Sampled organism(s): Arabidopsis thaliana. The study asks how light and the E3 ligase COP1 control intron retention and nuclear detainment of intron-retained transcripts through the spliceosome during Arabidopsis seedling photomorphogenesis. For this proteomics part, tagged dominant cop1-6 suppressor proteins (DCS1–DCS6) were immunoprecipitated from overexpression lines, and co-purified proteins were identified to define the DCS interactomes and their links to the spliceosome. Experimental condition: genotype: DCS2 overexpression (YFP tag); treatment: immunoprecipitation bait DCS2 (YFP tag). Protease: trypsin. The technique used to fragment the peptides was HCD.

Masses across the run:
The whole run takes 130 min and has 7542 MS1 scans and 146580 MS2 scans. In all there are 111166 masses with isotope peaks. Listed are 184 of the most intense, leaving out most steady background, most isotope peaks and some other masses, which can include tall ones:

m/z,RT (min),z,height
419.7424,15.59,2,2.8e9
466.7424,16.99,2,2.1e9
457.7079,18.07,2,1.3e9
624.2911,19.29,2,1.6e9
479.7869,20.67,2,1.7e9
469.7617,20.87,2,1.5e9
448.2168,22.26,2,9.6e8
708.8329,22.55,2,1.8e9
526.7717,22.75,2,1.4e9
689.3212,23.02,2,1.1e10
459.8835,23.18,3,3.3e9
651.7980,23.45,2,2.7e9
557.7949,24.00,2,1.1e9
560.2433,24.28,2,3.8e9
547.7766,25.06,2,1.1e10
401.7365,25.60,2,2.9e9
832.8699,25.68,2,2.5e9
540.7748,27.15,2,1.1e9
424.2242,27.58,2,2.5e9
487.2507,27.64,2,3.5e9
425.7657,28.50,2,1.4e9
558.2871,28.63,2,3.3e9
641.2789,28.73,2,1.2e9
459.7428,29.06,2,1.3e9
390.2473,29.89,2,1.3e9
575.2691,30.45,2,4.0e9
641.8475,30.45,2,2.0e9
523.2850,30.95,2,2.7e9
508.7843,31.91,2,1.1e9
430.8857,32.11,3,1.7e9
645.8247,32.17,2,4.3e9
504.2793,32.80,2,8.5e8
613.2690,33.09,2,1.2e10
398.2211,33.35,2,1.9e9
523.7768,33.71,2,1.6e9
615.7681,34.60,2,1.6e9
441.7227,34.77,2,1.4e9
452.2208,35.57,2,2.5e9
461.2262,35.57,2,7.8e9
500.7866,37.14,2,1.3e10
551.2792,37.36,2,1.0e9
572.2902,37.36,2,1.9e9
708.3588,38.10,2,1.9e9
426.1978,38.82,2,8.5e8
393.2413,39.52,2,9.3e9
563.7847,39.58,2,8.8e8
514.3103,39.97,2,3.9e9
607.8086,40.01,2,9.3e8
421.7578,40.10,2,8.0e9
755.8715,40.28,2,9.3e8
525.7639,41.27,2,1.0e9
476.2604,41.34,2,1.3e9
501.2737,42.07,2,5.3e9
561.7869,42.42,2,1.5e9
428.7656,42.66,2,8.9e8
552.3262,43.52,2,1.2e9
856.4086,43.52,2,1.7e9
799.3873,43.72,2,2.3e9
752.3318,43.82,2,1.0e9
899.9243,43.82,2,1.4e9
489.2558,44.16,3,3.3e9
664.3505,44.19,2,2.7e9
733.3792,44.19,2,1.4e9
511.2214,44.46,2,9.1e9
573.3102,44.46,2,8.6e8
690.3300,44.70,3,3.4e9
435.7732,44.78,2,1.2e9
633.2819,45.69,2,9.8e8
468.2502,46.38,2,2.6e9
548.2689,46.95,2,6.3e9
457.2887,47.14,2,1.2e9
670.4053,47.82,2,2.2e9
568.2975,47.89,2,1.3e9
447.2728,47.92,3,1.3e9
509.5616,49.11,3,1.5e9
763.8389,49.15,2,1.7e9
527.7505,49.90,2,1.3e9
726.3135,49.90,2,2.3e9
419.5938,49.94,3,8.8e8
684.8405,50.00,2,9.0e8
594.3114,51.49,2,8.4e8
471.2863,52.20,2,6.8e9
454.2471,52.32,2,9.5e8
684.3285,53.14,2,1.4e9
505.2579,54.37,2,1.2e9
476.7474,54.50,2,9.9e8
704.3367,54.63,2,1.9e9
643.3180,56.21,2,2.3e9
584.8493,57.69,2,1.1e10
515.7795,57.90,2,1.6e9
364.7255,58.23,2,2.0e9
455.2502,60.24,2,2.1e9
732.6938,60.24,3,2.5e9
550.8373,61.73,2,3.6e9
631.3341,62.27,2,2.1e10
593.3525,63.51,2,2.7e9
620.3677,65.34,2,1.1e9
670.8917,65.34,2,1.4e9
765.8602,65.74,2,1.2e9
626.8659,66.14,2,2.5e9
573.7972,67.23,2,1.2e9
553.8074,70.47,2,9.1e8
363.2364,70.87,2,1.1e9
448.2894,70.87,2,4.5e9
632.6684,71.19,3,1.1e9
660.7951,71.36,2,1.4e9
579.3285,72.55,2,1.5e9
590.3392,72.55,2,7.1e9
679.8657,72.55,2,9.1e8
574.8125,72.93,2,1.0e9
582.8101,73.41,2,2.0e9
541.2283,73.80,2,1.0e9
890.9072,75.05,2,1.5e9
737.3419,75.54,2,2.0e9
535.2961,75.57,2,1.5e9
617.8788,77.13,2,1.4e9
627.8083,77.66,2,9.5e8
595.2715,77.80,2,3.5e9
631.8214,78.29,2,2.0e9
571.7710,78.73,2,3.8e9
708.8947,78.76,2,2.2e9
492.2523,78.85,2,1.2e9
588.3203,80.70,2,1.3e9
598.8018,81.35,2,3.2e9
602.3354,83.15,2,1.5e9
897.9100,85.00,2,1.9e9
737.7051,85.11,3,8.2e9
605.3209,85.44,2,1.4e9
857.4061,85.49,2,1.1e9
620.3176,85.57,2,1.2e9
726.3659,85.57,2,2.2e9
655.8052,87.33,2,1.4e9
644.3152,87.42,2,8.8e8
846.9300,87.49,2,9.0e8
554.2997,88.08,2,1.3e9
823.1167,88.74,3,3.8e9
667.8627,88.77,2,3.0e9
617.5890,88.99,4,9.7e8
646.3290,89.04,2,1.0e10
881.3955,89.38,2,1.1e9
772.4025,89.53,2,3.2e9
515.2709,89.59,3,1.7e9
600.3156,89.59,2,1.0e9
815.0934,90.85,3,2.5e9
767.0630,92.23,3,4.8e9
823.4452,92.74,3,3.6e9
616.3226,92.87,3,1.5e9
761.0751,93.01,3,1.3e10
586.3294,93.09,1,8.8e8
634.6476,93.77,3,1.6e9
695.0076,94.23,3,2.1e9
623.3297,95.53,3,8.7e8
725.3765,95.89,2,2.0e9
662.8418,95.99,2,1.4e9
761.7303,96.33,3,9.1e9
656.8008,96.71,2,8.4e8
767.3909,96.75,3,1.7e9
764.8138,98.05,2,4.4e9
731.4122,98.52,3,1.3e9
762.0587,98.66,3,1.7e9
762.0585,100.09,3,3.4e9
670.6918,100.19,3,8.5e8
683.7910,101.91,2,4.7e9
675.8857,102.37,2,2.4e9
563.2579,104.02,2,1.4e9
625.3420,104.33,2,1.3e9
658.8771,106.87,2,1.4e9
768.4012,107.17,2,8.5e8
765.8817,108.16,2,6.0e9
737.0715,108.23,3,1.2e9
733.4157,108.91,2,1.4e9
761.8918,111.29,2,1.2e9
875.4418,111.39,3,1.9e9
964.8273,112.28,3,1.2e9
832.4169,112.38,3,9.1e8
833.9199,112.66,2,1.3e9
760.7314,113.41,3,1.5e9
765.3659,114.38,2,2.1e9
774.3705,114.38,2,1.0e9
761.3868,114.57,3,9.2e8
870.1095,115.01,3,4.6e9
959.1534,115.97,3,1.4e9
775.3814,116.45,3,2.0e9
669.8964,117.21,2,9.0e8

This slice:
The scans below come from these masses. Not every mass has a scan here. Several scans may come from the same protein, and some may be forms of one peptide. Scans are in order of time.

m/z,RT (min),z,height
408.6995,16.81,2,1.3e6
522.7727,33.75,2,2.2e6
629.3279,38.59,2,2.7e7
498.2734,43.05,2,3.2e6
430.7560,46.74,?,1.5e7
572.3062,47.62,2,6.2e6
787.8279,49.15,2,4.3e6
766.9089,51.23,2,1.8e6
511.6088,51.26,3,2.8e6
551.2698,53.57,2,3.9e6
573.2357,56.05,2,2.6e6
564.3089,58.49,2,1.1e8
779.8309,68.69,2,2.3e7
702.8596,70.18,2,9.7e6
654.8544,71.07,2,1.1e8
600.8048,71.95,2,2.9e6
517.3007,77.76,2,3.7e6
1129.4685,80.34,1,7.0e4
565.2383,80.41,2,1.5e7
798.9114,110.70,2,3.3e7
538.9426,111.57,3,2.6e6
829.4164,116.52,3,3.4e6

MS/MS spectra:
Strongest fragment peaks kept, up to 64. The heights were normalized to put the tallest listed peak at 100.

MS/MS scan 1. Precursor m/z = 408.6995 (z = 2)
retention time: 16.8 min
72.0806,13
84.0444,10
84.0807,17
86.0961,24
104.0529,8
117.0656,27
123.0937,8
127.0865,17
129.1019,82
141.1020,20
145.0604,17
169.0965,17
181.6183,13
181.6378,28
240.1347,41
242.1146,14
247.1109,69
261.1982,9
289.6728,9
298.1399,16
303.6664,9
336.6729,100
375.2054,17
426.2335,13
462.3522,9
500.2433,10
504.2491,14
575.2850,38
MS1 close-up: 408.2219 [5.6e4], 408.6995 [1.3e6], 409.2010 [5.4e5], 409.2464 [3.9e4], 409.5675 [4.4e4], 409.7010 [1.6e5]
Assignment: SGPAEKPM
Certainty: 99%
Annotated peaks:
ion	m/z
imm E-H2O	84.0444
imm K-NH3	84.0807
imm M	104.0529
a2	117.0656
internal PA-CO	141.1020
b2	145.0604
internal PA	169.0965
b3	242.1146
y2	247.1109
internal PAE	298.1399
y6++	336.6729
y3	375.2054
internal PAEK	426.2335
y4	504.2491
y5	575.2850

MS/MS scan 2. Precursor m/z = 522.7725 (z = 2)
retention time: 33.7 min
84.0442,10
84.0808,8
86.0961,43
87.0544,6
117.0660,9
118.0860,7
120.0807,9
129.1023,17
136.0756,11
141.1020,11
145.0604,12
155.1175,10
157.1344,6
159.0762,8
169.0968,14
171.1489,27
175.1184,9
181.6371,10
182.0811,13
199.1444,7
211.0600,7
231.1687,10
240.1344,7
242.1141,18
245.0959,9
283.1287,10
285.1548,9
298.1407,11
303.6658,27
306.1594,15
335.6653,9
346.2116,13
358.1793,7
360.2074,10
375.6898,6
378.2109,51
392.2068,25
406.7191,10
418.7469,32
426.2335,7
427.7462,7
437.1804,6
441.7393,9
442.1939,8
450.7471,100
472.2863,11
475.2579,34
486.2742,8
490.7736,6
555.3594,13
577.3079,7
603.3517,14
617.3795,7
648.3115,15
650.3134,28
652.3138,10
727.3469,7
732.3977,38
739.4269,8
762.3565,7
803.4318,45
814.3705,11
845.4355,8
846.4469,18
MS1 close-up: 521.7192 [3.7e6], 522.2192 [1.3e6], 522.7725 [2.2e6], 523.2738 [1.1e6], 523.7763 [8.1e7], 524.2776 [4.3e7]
Relative to scan 1, the neutral mass is about 228.15 Da heavier. The peaks in common include that scan's b2 and b3. Moved by the same mass, divided by the ion's charge: that scan's y2 to 475.2579 (y4 here), y3 to 603.3517 (y5 here), y4 to 732.3977 (y6 here), y5 to 803.4318 (y7 here), y6++ to 450.7471 (y8++ here).
Assignment: SGPAEKPM(ox)IV
Certainty: 99%
Annotated peaks:
ion	m/z
imm E-H2O	84.0442
imm K-NH3	84.0808
imm L/I	86.0961
a2	117.0660
y1	118.0860
internal PA-CO	141.1020
b2	145.0604
internal PA	169.0968
y2	231.1687
b3	242.1141
internal PM(ox)	245.0959
internal PAE	298.1407
internal PM(ox)I	358.1793
y3	378.2109
y8-CH4SO++	418.7469
internal PAEK	426.2335
y8-H2O++	441.7393
b5	442.1939
y8++	450.7471
y4	475.2579
internal KPM(ox)I	486.2742
p-CH4SO++	490.7736
y5	603.3517
b7-NH3	650.3134
y6	732.3977
y7	803.4318
b8	814.3705

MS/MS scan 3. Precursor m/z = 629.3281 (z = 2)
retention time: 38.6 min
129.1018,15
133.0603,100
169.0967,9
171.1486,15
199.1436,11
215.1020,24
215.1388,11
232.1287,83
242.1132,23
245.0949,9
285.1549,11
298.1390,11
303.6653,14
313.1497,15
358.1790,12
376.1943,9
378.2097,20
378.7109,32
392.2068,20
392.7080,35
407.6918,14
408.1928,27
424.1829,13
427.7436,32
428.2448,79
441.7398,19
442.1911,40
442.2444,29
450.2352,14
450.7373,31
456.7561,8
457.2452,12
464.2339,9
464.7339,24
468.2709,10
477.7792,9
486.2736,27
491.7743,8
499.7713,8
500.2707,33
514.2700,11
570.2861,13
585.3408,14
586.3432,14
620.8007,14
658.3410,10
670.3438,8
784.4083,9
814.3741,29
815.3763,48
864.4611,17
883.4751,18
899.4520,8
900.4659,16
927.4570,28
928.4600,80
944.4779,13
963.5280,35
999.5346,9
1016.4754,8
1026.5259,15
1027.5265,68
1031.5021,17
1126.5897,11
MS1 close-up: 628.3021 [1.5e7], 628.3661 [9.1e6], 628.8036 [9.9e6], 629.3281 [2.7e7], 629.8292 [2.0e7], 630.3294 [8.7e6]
Compared with scan 2, the neutral mass is about 213.11 Da heavier. The peaks in common include that scan's b3, b5 and b8.
Assignment: SGPAEKPM(ox)IVVN
Certainty: 99%
Annotated peaks:
ion	m/z
y1	133.0603
y2-NH3	215.1020
y2	232.1287
b3	242.1132
a4	285.1549
internal PAE	298.1390
b4	313.1497
internal PM(ox)I	358.1790
b8++	407.6918
b5-H2O	424.1829
b5	442.1911
internal PM(ox)IV	457.2452
b9++	464.2339
internal KPM(ox)I	486.2736
y9-H2O++	499.7713
b6	570.2861
b8	814.3741
b9	927.4570
b10	1026.5259

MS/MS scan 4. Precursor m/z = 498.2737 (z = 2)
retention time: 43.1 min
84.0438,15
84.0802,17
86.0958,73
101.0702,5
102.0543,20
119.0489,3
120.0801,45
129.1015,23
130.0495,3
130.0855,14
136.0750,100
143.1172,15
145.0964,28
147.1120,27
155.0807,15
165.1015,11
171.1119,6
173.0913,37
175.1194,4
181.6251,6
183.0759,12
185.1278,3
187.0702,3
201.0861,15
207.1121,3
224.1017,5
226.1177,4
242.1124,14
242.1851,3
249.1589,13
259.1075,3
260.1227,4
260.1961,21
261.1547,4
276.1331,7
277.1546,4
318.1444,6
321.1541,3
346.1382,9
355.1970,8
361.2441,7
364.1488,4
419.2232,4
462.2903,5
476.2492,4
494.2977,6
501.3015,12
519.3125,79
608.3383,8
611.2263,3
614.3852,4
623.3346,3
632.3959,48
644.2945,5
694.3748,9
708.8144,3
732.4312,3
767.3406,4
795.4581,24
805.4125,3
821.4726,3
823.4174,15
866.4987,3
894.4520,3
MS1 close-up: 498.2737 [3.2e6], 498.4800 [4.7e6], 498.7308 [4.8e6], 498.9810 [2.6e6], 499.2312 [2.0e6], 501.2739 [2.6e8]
Assignment: EAYLGTTIK
Certainty: 99%
Annotated peaks:
ion	m/z
imm E-H2O	84.0438
imm K-NH3	84.0802
imm L/I	86.0958
a1	102.0543
y1-H2O	129.1015
y1-NH3	130.0855
imm Y	136.0750
internal LG-CO	143.1172
y1	147.1120
internal LG	171.1119
a2	173.0913
b2-H2O	183.0759
b2	201.0861
internal GTT-H2O	242.1124
y2-H2O	242.1851
internal YL-CO	249.1589
internal GTT	260.1227
y2	260.1961
internal YL	277.1546
b3-H2O	346.1382
y3	361.2441
b3	364.1488
y4	462.2903
y5-H2O	501.3015
y5	519.3125
y6-H2O	614.3852
y6	632.3959
y7	795.4581
y8	866.4987

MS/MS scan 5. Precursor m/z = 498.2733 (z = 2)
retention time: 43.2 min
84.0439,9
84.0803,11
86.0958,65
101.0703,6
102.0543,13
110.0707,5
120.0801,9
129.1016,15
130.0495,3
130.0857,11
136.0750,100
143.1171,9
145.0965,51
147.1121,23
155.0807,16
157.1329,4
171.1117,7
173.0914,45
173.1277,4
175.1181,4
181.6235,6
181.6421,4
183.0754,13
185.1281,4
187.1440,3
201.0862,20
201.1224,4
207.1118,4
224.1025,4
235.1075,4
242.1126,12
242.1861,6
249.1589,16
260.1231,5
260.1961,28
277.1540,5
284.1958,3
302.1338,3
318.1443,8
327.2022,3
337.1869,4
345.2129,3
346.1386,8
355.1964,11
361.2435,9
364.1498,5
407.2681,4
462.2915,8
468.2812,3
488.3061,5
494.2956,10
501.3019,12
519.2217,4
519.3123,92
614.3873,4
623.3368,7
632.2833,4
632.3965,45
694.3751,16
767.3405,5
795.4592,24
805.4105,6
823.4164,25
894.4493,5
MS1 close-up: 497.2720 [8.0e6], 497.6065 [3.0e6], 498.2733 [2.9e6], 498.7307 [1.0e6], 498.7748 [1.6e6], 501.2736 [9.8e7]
Same precursor as scan 4 and at about the same time. The peaks in common include scan 4's b3, y1, y2, y3, y4, y5, y6 and y7.
Assignment: EAYLGTTIK
Certainty: 99%
Annotated peaks:
ion	m/z
imm E-H2O	84.0439
imm K-NH3	84.0803
imm L/I	86.0958
a1	102.0543
y1-H2O	129.1016
y1-NH3	130.0857
imm Y	136.0750
internal LG-CO	143.1171
y1	147.1121
internal LG	171.1117
a2	173.0914
b2-H2O	183.0754
b2	201.0862
internal AY-CO	207.1118
internal AY	235.1075
internal GTT-H2O	242.1126
y2-H2O	242.1861
internal YL-CO	249.1589
internal GTT	260.1231
y2	260.1961
internal YL	277.1540
b3-H2O	346.1386
y3	361.2435
b3	364.1498
y4	462.2915
y5-H2O	501.3019
y5	519.3123
y6-H2O	614.3873
y6	632.3965
y7	795.4592

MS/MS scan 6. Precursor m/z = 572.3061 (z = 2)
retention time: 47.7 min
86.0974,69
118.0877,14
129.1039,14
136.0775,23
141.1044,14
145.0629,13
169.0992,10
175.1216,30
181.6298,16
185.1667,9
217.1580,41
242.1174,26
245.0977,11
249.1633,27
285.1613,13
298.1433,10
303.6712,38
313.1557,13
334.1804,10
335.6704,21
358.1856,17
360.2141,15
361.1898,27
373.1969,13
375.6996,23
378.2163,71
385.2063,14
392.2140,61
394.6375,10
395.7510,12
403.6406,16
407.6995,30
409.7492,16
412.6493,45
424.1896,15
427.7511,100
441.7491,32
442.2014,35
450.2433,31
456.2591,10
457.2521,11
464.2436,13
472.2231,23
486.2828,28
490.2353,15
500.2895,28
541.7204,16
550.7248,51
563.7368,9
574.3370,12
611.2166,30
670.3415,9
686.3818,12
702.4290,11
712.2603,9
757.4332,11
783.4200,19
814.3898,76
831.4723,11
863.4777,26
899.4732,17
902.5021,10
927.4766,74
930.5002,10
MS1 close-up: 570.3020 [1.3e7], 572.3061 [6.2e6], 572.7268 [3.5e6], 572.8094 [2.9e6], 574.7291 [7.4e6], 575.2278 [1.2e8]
Compared with scan 2, this peptide measures about 99.07 Da heavier. The peaks in common include scan 2's b2, b3, b5, b8 and y1. Shifted by that mass, divided by the ion's charge: scan 2's y4 to 574.3370 (y5 here), y5 to 702.4290 (y6 here), y6 to 831.4723 (y7 here), y8++ to 500.2895 (y9++ here).
Assignment: SGPAEKPM(ox)IVV
Certainty: 99%
Annotated peaks:
ion	m/z
imm L/I	86.0974
y1	118.0877
b2	145.0629
y2	217.1580
b3	242.1174
a4	285.1613
internal PAE	298.1433
b4	313.1557
b7++	334.1804
internal PM(ox)I	358.1856
internal KPM(ox)	373.1969
b8++	407.6995
b5-H2O	424.1896
b5	442.2014
internal PM(ox)IV	457.2521
b9++	464.2436
internal KPM(ox)I	486.2828
y9++	500.2895
y5	574.3370
y6	702.4290
b8	814.3898
y7	831.4723
b9-CH4SO	863.4777
b9	927.4766

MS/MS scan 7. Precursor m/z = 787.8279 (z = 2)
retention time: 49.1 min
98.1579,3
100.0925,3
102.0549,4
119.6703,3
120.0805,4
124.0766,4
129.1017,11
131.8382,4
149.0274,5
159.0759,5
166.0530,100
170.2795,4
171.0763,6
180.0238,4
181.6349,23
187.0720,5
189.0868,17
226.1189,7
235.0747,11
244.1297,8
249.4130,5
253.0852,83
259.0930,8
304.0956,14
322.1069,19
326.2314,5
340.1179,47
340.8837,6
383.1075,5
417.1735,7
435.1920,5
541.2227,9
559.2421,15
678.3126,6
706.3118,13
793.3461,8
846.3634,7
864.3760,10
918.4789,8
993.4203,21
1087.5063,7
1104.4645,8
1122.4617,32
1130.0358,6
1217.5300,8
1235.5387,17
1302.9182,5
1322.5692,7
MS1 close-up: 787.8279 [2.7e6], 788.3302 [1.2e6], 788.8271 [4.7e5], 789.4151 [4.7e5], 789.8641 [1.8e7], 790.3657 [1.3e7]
Assignment: GEDKEFSAEEISSM(ox)
Certainty: 99%
Annotated peaks:
ion	m/z
imm E	102.0549
imm F	120.0805
a2	159.0759
y1	166.0530
b2	187.0720
y2-CH4SO	189.0868
y2-H2O	235.0747
internal DK	244.1297
y2	253.0852
internal EE	259.0930
y3-H2O	322.1069
y3	340.1179
y4-H2O	435.1920
b5-H2O	541.2227
b5	559.2421
a6	678.3126
b6	706.3118
b7	793.3461
b8-H2O	846.3634
b8	864.3760
b9	993.4203
b10-H2O	1104.4645
b10	1122.4617
b11-H2O	1217.5300
b11	1235.5387
b12	1322.5692

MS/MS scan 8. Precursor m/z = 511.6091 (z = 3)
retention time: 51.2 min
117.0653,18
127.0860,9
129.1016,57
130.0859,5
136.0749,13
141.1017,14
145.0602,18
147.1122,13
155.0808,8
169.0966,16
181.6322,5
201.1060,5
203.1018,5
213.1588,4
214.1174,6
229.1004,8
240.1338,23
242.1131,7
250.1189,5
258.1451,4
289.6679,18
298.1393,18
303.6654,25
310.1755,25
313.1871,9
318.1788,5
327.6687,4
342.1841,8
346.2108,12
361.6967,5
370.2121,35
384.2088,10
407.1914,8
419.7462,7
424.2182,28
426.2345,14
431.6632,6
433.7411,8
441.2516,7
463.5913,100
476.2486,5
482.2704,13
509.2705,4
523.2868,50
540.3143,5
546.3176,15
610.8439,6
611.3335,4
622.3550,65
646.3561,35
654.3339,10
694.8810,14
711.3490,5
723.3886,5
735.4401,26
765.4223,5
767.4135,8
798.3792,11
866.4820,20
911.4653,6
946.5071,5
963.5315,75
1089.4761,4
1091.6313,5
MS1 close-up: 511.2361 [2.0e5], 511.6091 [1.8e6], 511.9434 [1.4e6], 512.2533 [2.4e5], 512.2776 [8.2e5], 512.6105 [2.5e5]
Against scan 1, the neutral mass is about 716.42 Da heavier. The peaks in common include scan 1's b2 and b3. Moved by the same mass, divided by the ion's charge: that scan's y2 to 963.5315 (y8 here), y3 to 1091.6313 (y9 here), y6++ to 694.8810 (y12++ here).
Assignment: SGPAEKPMIVVNYK
Certainty: 99%
Annotated peaks:
ion	m/z
a2	117.0653
internal GP-CO	127.0860
y1-H2O	129.1016
y1-NH3	130.0859
imm Y	136.0749
internal PA-CO	141.1017
b2	145.0602
y1	147.1122
internal GP	155.0808
internal PA	169.0966
internal PM-CO	201.1060
internal IV	213.1588
a3	214.1174
internal PM	229.1004
internal EK-H2O	240.1338
b3	242.1131
internal EK	258.1451
internal PAE	298.1393
y2	310.1755
internal VVN	313.1871
internal PMI	342.1841
y3-NH3	407.1914
y3	424.2182
internal PAEK	426.2345
y7++	433.7411
internal PMIV	441.2516
y12+++	463.5913
internal VVNY	476.2486
y8++	482.2704
y4	523.2868
y9++	546.3176
y10++	610.8439
y5	622.3550
y11++	646.3561
y12++	694.8810
y13++	723.3886
y6	735.4401
b8	798.3792
y7	866.4820
b9	911.4653
y8-NH3	946.5071
y8	963.5315
y9	1091.6313

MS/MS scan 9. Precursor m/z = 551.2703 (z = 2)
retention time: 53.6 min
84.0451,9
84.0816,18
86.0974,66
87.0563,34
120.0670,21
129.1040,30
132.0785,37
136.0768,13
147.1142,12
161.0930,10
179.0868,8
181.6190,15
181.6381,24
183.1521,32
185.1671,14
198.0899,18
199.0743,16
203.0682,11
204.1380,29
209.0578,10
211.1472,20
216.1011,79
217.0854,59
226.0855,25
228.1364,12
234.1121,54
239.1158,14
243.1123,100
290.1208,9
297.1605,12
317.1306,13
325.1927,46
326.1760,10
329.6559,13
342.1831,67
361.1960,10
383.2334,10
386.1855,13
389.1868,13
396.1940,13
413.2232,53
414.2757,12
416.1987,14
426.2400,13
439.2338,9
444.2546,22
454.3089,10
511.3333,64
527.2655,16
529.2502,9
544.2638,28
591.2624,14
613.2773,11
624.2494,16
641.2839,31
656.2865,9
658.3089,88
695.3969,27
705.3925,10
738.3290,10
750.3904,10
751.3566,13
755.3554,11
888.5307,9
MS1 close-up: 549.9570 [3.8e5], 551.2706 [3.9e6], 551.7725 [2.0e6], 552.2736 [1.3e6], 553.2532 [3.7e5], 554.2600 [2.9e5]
Assignment: NQVAMNPINT
Certainty: 99%
Annotated peaks:
ion	m/z
imm Q-NH3	84.0451
imm L/I	86.0974
a1	87.0563
y1	120.0670
internal PI-CO	183.1521
internal PI	211.1472
y2-H2O	216.1011
y2-NH3	217.0854
b2-NH3	226.0855
internal QV	228.1364
y2	234.1121
b2	243.1123
internal AMN	317.1306
internal NPI	325.1927
b3	342.1831
b4-NH3	396.1940
b4	413.2232
y4-H2O	426.2400
internal NPIN	439.2338
y4	444.2546
b5	544.2638
b6-NH3	641.2839
b6	658.3089
b7-NH3	738.3290
b7	755.3554

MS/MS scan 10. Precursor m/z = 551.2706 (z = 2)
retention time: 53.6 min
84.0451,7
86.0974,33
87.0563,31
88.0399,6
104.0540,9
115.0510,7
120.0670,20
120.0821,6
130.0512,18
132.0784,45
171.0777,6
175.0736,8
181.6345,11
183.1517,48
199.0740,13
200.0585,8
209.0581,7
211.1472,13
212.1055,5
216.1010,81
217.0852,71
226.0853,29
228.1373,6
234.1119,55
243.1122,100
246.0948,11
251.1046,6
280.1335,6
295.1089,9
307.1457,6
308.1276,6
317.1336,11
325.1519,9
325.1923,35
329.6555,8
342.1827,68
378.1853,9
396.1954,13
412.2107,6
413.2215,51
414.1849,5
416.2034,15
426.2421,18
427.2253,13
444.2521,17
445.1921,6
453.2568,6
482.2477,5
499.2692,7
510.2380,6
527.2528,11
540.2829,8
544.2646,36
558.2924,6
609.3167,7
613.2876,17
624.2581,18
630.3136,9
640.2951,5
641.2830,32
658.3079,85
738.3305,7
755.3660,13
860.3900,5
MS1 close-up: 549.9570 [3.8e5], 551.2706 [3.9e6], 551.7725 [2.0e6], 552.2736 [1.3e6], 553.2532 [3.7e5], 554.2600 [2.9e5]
Same precursor as scan 9 and at about the same time. Recurring here: scan 9's b3, b4, b5, b6, b7, y1, y2 and y4.
Assignment: NQVAMNPINT
Certainty: 99%
Annotated peaks:
ion	m/z
imm Q-NH3	84.0451
imm L/I	86.0974
a1	87.0563
imm M	104.0540
y1	120.0670
internal PI-CO	183.1517
internal PI	211.1472
internal NP	212.1055
y2-H2O	216.1010
y2-NH3	217.0852
b2-NH3	226.0853
internal QV	228.1373
y2	234.1119
b2	243.1122
internal MN	246.0948
internal AMN	317.1336
b3-NH3	325.1519
internal NPI	325.1923
b3	342.1827
b4-NH3	396.1954
b4	413.2215
internal AMNP	414.1849
internal VAMN	416.2034
y4-H2O	426.2421
y4-NH3	427.2253
y4	444.2521
y5-H2O	540.2829
b5	544.2646
y5	558.2924
a6	630.3136
b6-H2O	640.2951
b6-NH3	641.2830
b6	658.3079
b7-NH3	738.3305
b7	755.3660

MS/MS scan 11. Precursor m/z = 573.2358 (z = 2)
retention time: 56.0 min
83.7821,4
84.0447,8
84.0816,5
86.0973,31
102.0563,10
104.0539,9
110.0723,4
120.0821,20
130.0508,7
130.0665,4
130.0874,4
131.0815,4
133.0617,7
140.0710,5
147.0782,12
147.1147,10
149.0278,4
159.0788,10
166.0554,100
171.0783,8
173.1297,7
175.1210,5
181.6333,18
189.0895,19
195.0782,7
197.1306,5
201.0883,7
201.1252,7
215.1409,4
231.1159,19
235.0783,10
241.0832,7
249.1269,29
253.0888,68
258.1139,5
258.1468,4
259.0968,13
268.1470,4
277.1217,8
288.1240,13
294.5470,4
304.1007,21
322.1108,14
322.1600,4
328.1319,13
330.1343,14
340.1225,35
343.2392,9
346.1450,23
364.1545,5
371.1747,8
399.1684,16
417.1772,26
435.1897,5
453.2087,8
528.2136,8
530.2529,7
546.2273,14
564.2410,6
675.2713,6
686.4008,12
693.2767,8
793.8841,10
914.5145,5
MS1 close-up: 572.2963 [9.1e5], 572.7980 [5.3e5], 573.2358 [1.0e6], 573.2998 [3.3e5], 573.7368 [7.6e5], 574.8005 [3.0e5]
Relative to scan 7, the neutral mass is about 429.18 Da lighter. Recurring here: that scan's y1, y2 and y3. Shifted by that mass: scan 7's b6 to 277.1217 (b2 here), b7 to 364.1545 (b3 here), b8 to 435.1897 (b4 here), b9 to 564.2410 (b5 here), b10 to 693.2767 (b6 here).
Assignment: EFSAEEISSM(ox)
Certainty: 99%
Annotated peaks:
ion	m/z
imm E-H2O	84.0447
imm L/I	86.0973
a1	102.0563
imm M	104.0539
imm F	120.0821
internal SA-CO	131.0815
internal SA	159.0788
y1	166.0554
internal IS-CO	173.1297
y2-CH4SO	189.0895
internal AE	201.0883
internal IS	201.1252
y2-H2O	235.0783
internal EE-H2O	241.0832
a2	249.1269
y2	253.0888
internal EE	259.0968
b2	277.1217
internal SAE	288.1240
y3-H2O	322.1108
internal AEE	330.1343
y3	340.1225
b3-H2O	346.1450
b3	364.1545
b4-H2O	417.1772
b4	435.1897
y4	453.2087
b5-H2O	546.2273
b5	564.2410
b6-H2O	675.2713
b6	693.2767

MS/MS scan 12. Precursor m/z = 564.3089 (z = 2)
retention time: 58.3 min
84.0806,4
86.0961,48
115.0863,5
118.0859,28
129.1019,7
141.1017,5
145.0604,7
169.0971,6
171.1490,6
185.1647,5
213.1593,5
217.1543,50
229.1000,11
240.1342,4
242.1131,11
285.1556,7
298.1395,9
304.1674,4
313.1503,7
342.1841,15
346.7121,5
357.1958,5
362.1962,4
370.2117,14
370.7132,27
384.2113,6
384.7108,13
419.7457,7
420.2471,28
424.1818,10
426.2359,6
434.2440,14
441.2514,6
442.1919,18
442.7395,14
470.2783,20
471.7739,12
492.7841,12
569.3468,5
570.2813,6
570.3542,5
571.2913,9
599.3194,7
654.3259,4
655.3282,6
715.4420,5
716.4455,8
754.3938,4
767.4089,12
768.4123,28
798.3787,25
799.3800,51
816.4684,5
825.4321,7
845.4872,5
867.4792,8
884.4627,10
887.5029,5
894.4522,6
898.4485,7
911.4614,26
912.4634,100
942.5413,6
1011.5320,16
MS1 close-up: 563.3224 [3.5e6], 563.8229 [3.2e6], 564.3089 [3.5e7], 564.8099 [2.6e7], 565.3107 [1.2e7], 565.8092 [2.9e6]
Relative to scan 6, the neutral mass is about 15.99 Da lighter. Recurring here: that scan's b2, b3, b4, b5, y1 and y2. Moved by the same mass: that scan's b8 to 798.3787, b9 to 911.4614.
Assignment: SGPAEKPMIVV
Certainty: 99%
Annotated peaks:
ion	m/z
imm K-NH3	84.0806
imm L/I	86.0961
y1	118.0859
b2	145.0604
y2	217.1543
b3	242.1131
a4	285.1556
internal PAE	298.1395
b4	313.1503
internal PMI	342.1841
internal KPM	357.1958
b5-H2O	424.1818
internal PAEK	426.2359
internal PMIV	441.2514
b5	442.1919
internal KPMI	470.2783
b6	570.2813
internal PAEKPM	654.3259
b8	798.3787
b9	911.4614

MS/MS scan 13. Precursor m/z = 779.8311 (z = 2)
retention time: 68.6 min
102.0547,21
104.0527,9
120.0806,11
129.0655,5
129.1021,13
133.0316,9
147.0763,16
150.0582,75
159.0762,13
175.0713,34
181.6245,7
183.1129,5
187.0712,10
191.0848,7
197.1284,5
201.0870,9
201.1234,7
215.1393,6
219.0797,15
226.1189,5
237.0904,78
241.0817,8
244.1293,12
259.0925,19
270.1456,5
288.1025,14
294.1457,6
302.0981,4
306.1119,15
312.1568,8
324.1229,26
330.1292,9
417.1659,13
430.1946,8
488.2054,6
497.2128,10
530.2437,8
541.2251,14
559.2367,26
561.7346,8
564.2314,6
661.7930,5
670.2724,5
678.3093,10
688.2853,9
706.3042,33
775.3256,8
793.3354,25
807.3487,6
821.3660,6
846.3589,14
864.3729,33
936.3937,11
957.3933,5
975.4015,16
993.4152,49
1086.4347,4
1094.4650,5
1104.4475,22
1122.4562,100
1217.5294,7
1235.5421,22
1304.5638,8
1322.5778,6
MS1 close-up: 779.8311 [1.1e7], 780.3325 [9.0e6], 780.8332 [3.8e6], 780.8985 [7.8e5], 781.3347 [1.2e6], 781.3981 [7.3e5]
Against scan 7, the neutral mass is about 15.99 Da lighter. Recurring here: scan 7's b5, b6, b7, b8, b9, b10, b11 and b12. Shifted by that mass: that scan's y1 to 150.0582, y2 to 237.0904, y3 to 324.1229.
Assignment: GEDKEFSAEEISSM
Certainty: 99%
Annotated peaks:
ion	m/z
imm E	102.0547
imm M	104.0527
imm F	120.0806
internal SS-CO	147.0763
y1	150.0582
a2	159.0762
internal SS	175.0713
internal IS-H2O	183.1129
b2	187.0712
internal AE	201.0870
internal IS	201.1234
y2-H2O	219.0797
y2	237.0904
internal EE-H2O	241.0817
internal DK	244.1293
internal EE	259.0925
b3	302.0981
y3-H2O	306.1119
y3	324.1229
internal AEE	330.1292
b4	430.1946
b9-H2O++	488.2054
b9++	497.2128
b5-H2O	541.2251
b5	559.2367
b10++	561.7346
b12++	661.7930
a6	678.3093
b6	706.3042
b7-H2O	775.3256
b7	793.3354
b8-H2O	846.3589
b8	864.3729
b9-H2O	975.4015
b9	993.4152
a10	1094.4650
b10-H2O	1104.4475
b10	1122.4562
b11-H2O	1217.5294
b11	1235.5421
b12-H2O	1304.5638
b12	1322.5778

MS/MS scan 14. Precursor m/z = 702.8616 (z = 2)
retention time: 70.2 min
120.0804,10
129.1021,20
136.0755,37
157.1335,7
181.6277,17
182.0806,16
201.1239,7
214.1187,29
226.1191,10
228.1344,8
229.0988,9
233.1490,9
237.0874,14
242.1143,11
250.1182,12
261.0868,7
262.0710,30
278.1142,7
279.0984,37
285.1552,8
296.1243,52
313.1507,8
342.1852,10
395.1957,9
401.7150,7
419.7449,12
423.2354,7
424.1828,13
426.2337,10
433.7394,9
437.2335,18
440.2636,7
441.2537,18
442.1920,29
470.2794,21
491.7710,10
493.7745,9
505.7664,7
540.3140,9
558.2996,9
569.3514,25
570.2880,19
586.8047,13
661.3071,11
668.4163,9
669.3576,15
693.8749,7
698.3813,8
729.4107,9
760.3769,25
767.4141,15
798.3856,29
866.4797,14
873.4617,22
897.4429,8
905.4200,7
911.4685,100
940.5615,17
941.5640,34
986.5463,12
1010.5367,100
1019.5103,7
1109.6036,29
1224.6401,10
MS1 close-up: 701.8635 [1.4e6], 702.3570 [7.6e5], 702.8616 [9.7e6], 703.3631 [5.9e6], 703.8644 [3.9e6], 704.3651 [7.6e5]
Relative to scan 8, the neutral mass is about 128.10 Da lighter. Recurring here: that scan's b3, b8 and b9. Moved by the same mass: scan 8's y2 to 182.0806 (y1 here), y3 to 296.1243 (y2 here), y4 to 395.1957 (y3 here).
Assignment: SGPAEKPMIVVNY
Certainty: 99%
Annotated peaks:
ion	m/z
imm Y	136.0755
y1	182.0806
a3	214.1187
internal GPA	226.1191
internal PM	229.0988
b3	242.1143
y2-H2O	278.1142
y2-NH3	279.0984
a4	285.1552
y2	296.1243
b4	313.1507
internal PMI	342.1852
y3	395.1957
b5-H2O	424.1828
internal PAEK	426.2337
internal PMIV	441.2537
b5	442.1920
internal KPMI	470.2794
b10++	505.7664
b6	570.2880
b8	798.3856
b9	911.4685
b10	1010.5367
b11	1109.6036

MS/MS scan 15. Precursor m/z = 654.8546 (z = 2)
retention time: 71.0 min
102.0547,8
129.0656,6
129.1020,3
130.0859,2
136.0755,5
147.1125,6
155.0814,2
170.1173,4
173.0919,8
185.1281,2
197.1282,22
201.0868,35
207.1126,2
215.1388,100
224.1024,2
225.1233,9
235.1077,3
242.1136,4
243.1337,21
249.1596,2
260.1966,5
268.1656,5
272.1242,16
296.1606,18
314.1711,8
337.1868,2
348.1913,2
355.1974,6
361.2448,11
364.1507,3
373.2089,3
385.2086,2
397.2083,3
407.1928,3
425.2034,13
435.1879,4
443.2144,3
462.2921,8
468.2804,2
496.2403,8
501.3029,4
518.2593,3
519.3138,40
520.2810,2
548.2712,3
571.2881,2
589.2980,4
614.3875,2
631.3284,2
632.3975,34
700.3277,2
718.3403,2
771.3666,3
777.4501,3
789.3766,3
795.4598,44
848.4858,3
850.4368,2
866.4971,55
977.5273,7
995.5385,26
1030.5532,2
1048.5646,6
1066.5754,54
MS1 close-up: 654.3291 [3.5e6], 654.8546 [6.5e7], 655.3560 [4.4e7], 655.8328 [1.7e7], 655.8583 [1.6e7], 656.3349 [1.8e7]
Relative to scan 4, the neutral mass is about 313.16 Da heavier. Shared peaks include scan 4's y1, y2, y3, y4, y5, y6, y7 and y8.
Assignment: EIAEAYLGTTIK
Certainty: 99%
Annotated peaks:
ion	m/z
a1	102.0547
y1-H2O	129.1020
y1-NH3	130.0859
imm Y	136.0755
y1	147.1125
internal AE-CO	173.0919
internal IA	185.1281
internal AE	201.0868
internal AY-CO	207.1126
a2	215.1388
b2-H2O	225.1233
internal AY	235.1077
b2	243.1337
y2	260.1966
internal AEA	272.1242
b3-H2O	296.1606
b3	314.1711
internal AYL	348.1913
y3	361.2448
internal EAY	364.1507
internal LGTT	373.2089
internal IAEA	385.2086
b4-H2O	425.2034
internal AEAY	435.1879
b4	443.2144
y4	462.2921
b5-H2O	496.2403
y5-H2O	501.3029
y5	519.3138
y6-H2O	614.3875
y6	632.3975
y7-H2O	777.4501
y7	795.4598
y8-H2O	848.4858
y8	866.4971
y9-H2O	977.5273
y9	995.5385
y10-H2O	1048.5646
y10	1066.5754

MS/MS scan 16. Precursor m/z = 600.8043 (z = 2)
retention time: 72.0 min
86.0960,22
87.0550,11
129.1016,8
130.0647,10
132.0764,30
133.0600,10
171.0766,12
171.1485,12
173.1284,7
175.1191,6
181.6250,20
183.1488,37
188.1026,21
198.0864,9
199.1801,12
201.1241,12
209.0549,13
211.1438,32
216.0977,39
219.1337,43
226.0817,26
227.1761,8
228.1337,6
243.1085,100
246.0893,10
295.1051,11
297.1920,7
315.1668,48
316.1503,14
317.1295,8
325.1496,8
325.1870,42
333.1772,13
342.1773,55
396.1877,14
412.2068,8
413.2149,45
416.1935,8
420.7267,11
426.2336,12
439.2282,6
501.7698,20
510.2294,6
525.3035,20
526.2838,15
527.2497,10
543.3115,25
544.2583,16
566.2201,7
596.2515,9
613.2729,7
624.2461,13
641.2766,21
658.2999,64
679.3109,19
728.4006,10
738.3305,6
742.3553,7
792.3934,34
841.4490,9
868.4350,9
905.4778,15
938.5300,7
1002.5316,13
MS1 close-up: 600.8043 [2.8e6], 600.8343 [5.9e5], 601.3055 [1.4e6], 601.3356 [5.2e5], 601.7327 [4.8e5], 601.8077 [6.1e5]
Against scan 10, this peptide measures about 99.07 Da heavier. Recurring here: scan 10's b2, b3, b4, b5 and b6. Shifted by that mass: scan 10's y1 to 219.1337 (y2 here), y2 to 333.1772 (y3 here), y4 to 543.3115 (y5 here).
Assignment: NQVAMNPINTV
Certainty: 99%
Annotated peaks:
ion	m/z
imm L/I	86.0960
a1	87.0550
internal PI-CO	183.1488
internal NT-CO	188.1026
internal NT-H2O	198.0864
y2-H2O	201.1241
internal PI	211.1438
internal NT	216.0977
y2	219.1337
b2-NH3	226.0817
internal QV	228.1337
b2	243.1085
internal MN	246.0893
y3-H2O	315.1668
y3-NH3	316.1503
internal AMN	317.1295
b3-NH3	325.1496
internal NPI	325.1870
y3	333.1772
b3	342.1773
b4-NH3	396.1877
b4	413.2149
internal VAMN	416.1935
internal PINT	426.2336
internal NPIN	439.2282
y5-H2O	525.3035
y5-NH3	526.2838
y5	543.3115
b5	544.2583
b6-NH3	641.2766
b6	658.2999
b7-NH3	738.3305
b8	868.4350

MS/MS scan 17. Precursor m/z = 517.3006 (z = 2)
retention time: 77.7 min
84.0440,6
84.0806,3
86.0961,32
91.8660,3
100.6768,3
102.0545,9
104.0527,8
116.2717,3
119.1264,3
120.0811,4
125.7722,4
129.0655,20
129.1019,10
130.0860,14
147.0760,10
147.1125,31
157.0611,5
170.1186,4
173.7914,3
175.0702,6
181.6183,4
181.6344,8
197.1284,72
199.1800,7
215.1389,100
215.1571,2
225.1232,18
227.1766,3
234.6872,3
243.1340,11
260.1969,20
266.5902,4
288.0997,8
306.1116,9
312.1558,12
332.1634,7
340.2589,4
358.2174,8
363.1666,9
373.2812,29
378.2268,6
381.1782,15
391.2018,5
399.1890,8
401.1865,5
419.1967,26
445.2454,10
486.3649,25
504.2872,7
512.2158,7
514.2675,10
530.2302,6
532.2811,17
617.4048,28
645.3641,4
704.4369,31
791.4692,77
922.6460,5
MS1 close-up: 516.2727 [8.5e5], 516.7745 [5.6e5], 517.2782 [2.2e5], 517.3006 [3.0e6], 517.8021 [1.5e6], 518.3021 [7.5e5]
Assignment: EISSMILIK
Certainty: 99%
Annotated peaks:
ion	m/z
imm E-H2O	84.0440
imm K-NH3	84.0806
imm L/I	86.0961
a1	102.0545
imm M	104.0527
y1-H2O	129.1019
y1-NH3	130.0860
internal SS-CO	147.0760
y1	147.1125
internal SS-H2O	157.0611
internal SS	175.0702
internal IL-CO	199.1800
a2	215.1389
b2-H2O	225.1232
internal IL	227.1766
b2	243.1340
y2	260.1969
internal SSM-H2O	288.0997
internal SSM	306.1116
b3-H2O	312.1558
internal SMI	332.1634
internal ILI	340.2589
internal MIL	358.2174
y3	373.2812
b4-H2O	399.1890
internal ISSM	419.1967
internal SMIL	445.2454
y4	486.3649
b5-H2O	530.2302
y5	617.4048
y6	704.4369
y7	791.4692

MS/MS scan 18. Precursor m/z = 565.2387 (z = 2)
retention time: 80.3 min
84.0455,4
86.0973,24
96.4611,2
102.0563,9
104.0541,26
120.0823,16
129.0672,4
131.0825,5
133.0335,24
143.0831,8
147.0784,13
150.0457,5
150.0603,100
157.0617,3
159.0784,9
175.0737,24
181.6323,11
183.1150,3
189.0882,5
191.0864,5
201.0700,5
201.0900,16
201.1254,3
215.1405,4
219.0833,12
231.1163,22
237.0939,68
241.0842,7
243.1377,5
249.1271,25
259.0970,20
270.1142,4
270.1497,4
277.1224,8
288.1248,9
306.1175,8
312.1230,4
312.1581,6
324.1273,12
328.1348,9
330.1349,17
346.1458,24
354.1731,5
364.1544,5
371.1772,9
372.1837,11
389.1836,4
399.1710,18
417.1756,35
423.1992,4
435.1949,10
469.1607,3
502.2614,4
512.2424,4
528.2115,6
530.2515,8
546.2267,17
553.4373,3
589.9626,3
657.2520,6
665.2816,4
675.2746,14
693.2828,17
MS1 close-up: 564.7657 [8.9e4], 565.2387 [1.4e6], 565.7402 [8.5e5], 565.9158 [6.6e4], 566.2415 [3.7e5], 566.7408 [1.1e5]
Compared with scan 11, this peptide measures about 15.99 Da lighter. Recurring here: scan 11's b2, b3, b4 and b6. Moved by the same mass: scan 11's y1 to 150.0603, y2 to 237.0939, y3 to 324.1273.
Assignment: EFSAEEISSM
Certainty: 99%
Annotated peaks:
ion	m/z
imm E-H2O	84.0455
imm L/I	86.0973
a1	102.0563
imm M	104.0541
imm F	120.0823
internal SA-CO	131.0825
internal SS-CO	147.0784
y1	150.0603
internal SS-H2O	157.0617
internal SA	159.0784
internal SS	175.0737
internal IS-H2O	183.1150
internal AE	201.0900
internal IS	201.1254
internal EI-CO	215.1405
y2-H2O	219.0833
y2	237.0939
internal EE-H2O	241.0842
internal EI	243.1377
a2	249.1271
internal EE	259.0970
internal SAE-H2O	270.1142
b2	277.1224
internal SAE	288.1248
y3-H2O	306.1175
internal AEE-H2O	312.1230
y3	324.1273
internal AEE	330.1349
b3-H2O	346.1458
internal EEI-H2O	354.1731
b3	364.1544
internal EEI	372.1837
b4	435.1949
b5-H2O	546.2267
b6-H2O	675.2746
b6	693.2828

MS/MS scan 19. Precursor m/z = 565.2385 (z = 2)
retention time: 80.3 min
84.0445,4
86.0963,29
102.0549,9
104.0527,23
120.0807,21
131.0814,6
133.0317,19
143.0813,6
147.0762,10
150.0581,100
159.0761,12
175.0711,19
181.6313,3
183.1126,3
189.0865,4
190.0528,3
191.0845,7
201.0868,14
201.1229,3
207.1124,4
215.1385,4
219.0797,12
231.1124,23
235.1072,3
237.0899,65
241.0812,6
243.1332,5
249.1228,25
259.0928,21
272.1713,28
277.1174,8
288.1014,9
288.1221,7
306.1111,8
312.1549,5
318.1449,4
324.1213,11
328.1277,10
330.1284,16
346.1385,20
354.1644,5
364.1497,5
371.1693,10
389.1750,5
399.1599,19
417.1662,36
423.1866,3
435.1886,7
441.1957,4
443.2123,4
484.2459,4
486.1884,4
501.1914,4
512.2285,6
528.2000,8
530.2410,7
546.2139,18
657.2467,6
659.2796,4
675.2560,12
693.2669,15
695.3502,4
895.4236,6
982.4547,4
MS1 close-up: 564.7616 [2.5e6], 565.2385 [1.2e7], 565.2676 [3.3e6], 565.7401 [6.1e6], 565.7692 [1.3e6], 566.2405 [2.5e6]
The same precursor as scan 18 and at about the same time. The peaks in common include that scan's b2, b3, b4, b6, y1, y2 and y3.
Assignment: EFSAEEISSM
Certainty: 99%
Annotated peaks:
ion	m/z
imm E-H2O	84.0445
imm L/I	86.0963
a1	102.0549
imm M	104.0527
imm F	120.0807
internal SA-CO	131.0814
internal SS-CO	147.0762
y1	150.0581
internal SA	159.0761
internal SS	175.0711
internal IS-H2O	183.1126
internal AE	201.0868
internal IS	201.1229
internal FS-CO	207.1124
internal EI-CO	215.1385
y2-H2O	219.0797
internal FS	235.1072
y2	237.0899
internal EE-H2O	241.0812
internal EI	243.1332
a2	249.1228
internal EE	259.0928
b2	277.1174
y3-H2O	306.1111
y3	324.1213
internal AEE	330.1284
b3-H2O	346.1385
b3	364.1497
b4	435.1886
internal AEEI	443.2123
b5-H2O	546.2139
b6-H2O	675.2560
b6	693.2669

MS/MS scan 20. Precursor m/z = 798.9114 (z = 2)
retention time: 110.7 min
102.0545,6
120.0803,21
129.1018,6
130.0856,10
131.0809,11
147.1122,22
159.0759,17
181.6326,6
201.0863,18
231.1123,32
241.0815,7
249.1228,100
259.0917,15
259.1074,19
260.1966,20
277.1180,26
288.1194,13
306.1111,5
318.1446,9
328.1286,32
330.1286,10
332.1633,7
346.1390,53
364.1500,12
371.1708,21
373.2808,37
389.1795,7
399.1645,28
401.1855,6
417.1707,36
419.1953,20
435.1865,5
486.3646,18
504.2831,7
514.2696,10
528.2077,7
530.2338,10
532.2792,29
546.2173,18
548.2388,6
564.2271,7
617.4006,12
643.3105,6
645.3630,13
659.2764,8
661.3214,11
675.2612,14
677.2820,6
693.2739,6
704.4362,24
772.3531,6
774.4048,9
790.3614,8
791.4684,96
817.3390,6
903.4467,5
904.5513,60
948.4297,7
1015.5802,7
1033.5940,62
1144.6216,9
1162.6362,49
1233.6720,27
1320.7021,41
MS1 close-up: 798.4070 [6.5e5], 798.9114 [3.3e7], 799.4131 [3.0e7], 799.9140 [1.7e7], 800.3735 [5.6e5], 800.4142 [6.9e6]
Compared with scan 18, this peptide measures about 467.35 Da heavier. The peaks in common include scan 18's b2, b3, b4 and b6. Shifted by that mass: scan 18's y1 to 617.4006 (y5 here), y2 to 704.4362 (y6 here), y3 to 791.4684 (y7 here).
Assignment: EFSAEEISSMILIK
Certainty: 99%
Annotated peaks:
ion	m/z
a1	102.0545
imm F	120.0803
y1-H2O	129.1018
y1-NH3	130.0856
internal SA-CO	131.0809
y1	147.1122
internal SA	159.0759
internal AE	201.0863
internal EE-H2O	241.0815
a2	249.1228
internal EE	259.0917
b2-H2O	259.1074
y2	260.1966
b2	277.1180
internal SAE	288.1194
internal SSM	306.1111
internal AEE	330.1286
internal SMI	332.1633
b3-H2O	346.1390
b3	364.1500
y3	373.2808
internal ISSM	419.1953
b4	435.1865
y4	486.3646
b5-H2O	546.2173
b5	564.2271
y5	617.4006
b6-H2O	675.2612
b6	693.2739
y6	704.4362
y7	791.4684
y8	904.5513
y9-H2O	1015.5802
y9	1033.5940
y10-H2O	1144.6216
y10	1162.6362
y11	1233.6720
y12	1320.7021

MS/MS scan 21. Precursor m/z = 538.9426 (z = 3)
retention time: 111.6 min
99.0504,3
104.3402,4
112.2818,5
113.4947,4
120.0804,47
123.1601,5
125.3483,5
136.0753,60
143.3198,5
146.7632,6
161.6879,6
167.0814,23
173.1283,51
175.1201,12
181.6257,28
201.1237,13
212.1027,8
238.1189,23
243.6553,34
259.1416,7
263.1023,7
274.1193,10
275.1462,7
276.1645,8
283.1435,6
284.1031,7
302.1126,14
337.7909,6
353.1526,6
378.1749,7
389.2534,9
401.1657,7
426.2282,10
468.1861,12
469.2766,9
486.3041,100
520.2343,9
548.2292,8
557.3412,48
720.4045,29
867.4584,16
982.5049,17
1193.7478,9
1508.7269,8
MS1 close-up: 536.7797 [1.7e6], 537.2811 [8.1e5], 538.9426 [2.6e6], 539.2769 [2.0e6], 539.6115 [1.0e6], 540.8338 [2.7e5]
Assignment: SLFDGIDFYAPITR
Certainty: 99%
Annotated peaks:
ion	m/z
imm F	120.0804
imm Y	136.0753
a2	173.1283
y1	175.1201
b2	201.1237
y4++	243.6553
y2-NH3	259.1416
internal FD	263.1023
y2	276.1645
y3	389.2534
internal DGID	401.1657
y4-NH3	469.2766
y4	486.3041
b5	520.2343
y5	557.3412
y6	720.4045
y7	867.4584
y8	982.5049

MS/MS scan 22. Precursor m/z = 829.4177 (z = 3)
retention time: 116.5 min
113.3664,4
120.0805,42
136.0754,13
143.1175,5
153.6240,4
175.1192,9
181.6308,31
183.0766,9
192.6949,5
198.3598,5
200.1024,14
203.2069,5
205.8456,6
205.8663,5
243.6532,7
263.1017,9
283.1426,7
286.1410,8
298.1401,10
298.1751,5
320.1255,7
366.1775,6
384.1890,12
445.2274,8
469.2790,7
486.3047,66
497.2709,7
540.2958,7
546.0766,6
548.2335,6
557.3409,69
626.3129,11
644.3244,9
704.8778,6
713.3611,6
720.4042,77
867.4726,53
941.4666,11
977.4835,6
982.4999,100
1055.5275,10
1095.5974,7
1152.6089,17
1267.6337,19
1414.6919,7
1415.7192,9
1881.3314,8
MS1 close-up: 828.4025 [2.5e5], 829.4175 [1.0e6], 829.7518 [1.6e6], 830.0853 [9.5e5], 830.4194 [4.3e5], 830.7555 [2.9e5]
Against scan 21, this peptide measures about 871.43 Da heavier. Recurring here: scan 21's y1, y4, y4++, y5, y6, y7 and y8.
Assignment: AQTTIEIDSLFDGIDFYAPITR
Certainty: 99%
Annotated peaks:
ion	m/z
imm F	120.0805
imm Y	136.0754
y1	175.1192
b2-NH3	183.0766
b2	200.1024
y4++	243.6532
internal FD	263.1017
b3-H2O	283.1426
internal DGI	286.1410
internal FDG	320.1255
b4-H2O	384.1890
internal TTIE	445.2274
y4-NH3	469.2790
y4	486.3047
b5-H2O	497.2709
y5	557.3409
b6-H2O	626.3129
b6	644.3244
y6	720.4042
y7	867.4726
b9-H2O	941.4666
y17-H2O++	977.4835
y8	982.4999
b10-NH3	1055.5275
y10	1152.6089
y11	1267.6337
y12	1414.6919

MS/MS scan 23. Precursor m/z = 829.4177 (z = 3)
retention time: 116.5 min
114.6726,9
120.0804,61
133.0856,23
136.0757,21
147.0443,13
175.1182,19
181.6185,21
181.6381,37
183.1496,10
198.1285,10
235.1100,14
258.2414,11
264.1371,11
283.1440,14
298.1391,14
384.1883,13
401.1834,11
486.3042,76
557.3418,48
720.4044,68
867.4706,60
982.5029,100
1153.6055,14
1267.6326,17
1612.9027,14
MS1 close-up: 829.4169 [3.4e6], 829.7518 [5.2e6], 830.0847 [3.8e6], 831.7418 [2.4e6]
The same precursor as scan 22 and at about the same time. The peaks in common include scan 22's y1, y4, y5, y6, y7, y8 and y11.
Assignment: AQTTIEIDSLFDGIDFYAPITR
Certainty: 90%
Annotated peaks:
ion	m/z
imm F	120.0804
imm Y	136.0757
y1	175.1182
internal YA	235.1100
b3-H2O	283.1440
b4-H2O	384.1883
y4	486.3042
y5	557.3418
y6	720.4044
y7	867.4706
y8	982.5029
y11	1267.6326

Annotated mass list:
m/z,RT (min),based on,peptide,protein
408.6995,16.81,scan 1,SGPAEKPM,HSP70-3
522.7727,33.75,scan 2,SGPAEKPM(ox)IV,HSP70-3
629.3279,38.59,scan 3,SGPAEKPM(ox)IVVN,HSP70-3
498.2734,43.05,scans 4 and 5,EAYLGTTIK,HSP70-3
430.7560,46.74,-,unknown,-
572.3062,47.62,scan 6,SGPAEKPM(ox)IVV,HSP70-3
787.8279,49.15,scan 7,GEDKEFSAEEISSM(ox),HSP70-3
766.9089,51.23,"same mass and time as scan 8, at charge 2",SGPAEKPMIVVNYK,HSP70-3
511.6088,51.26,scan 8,SGPAEKPMIVVNYK,HSP70-3
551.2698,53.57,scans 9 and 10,NQVAMNPINT,HSP70-3
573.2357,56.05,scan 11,EFSAEEISSM(ox),HSP70-3
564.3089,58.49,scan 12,SGPAEKPMIVV,HSP70-3
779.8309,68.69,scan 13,GEDKEFSAEEISSM,HSP70-3
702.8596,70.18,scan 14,SGPAEKPMIVVNY,HSP70-3
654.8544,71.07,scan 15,EIAEAYLGTTIK,HSP70-3
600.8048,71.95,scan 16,NQVAMNPINTV,HSP70-3
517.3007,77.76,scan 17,EISSMILIK,HSP70-3
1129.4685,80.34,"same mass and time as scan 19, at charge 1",EFSAEEISSM,HSP70-3
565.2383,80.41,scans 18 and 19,EFSAEEISSM,HSP70-3
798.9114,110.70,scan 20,EFSAEEISSMILIK,HSP70-3
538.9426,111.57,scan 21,SLFDGIDFYAPITR,HSP70-3
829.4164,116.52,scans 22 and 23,AQTTIEIDSLFDGIDFYAPITR,HSP70-3

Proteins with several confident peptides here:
- Scans 1, 2, 3, 4, 5, 6, 7, 8, 9, 10, 11, 12, 13, 14, 15, 16, 17, 18, 19, 20, 21, 22 and 23: 16 peptides of Heat shock 70 kDa protein 3 (HSP70-3, O65719). These scans cover residues 60-70, 99-130, 133-144 and 284-305 of its 649 residues.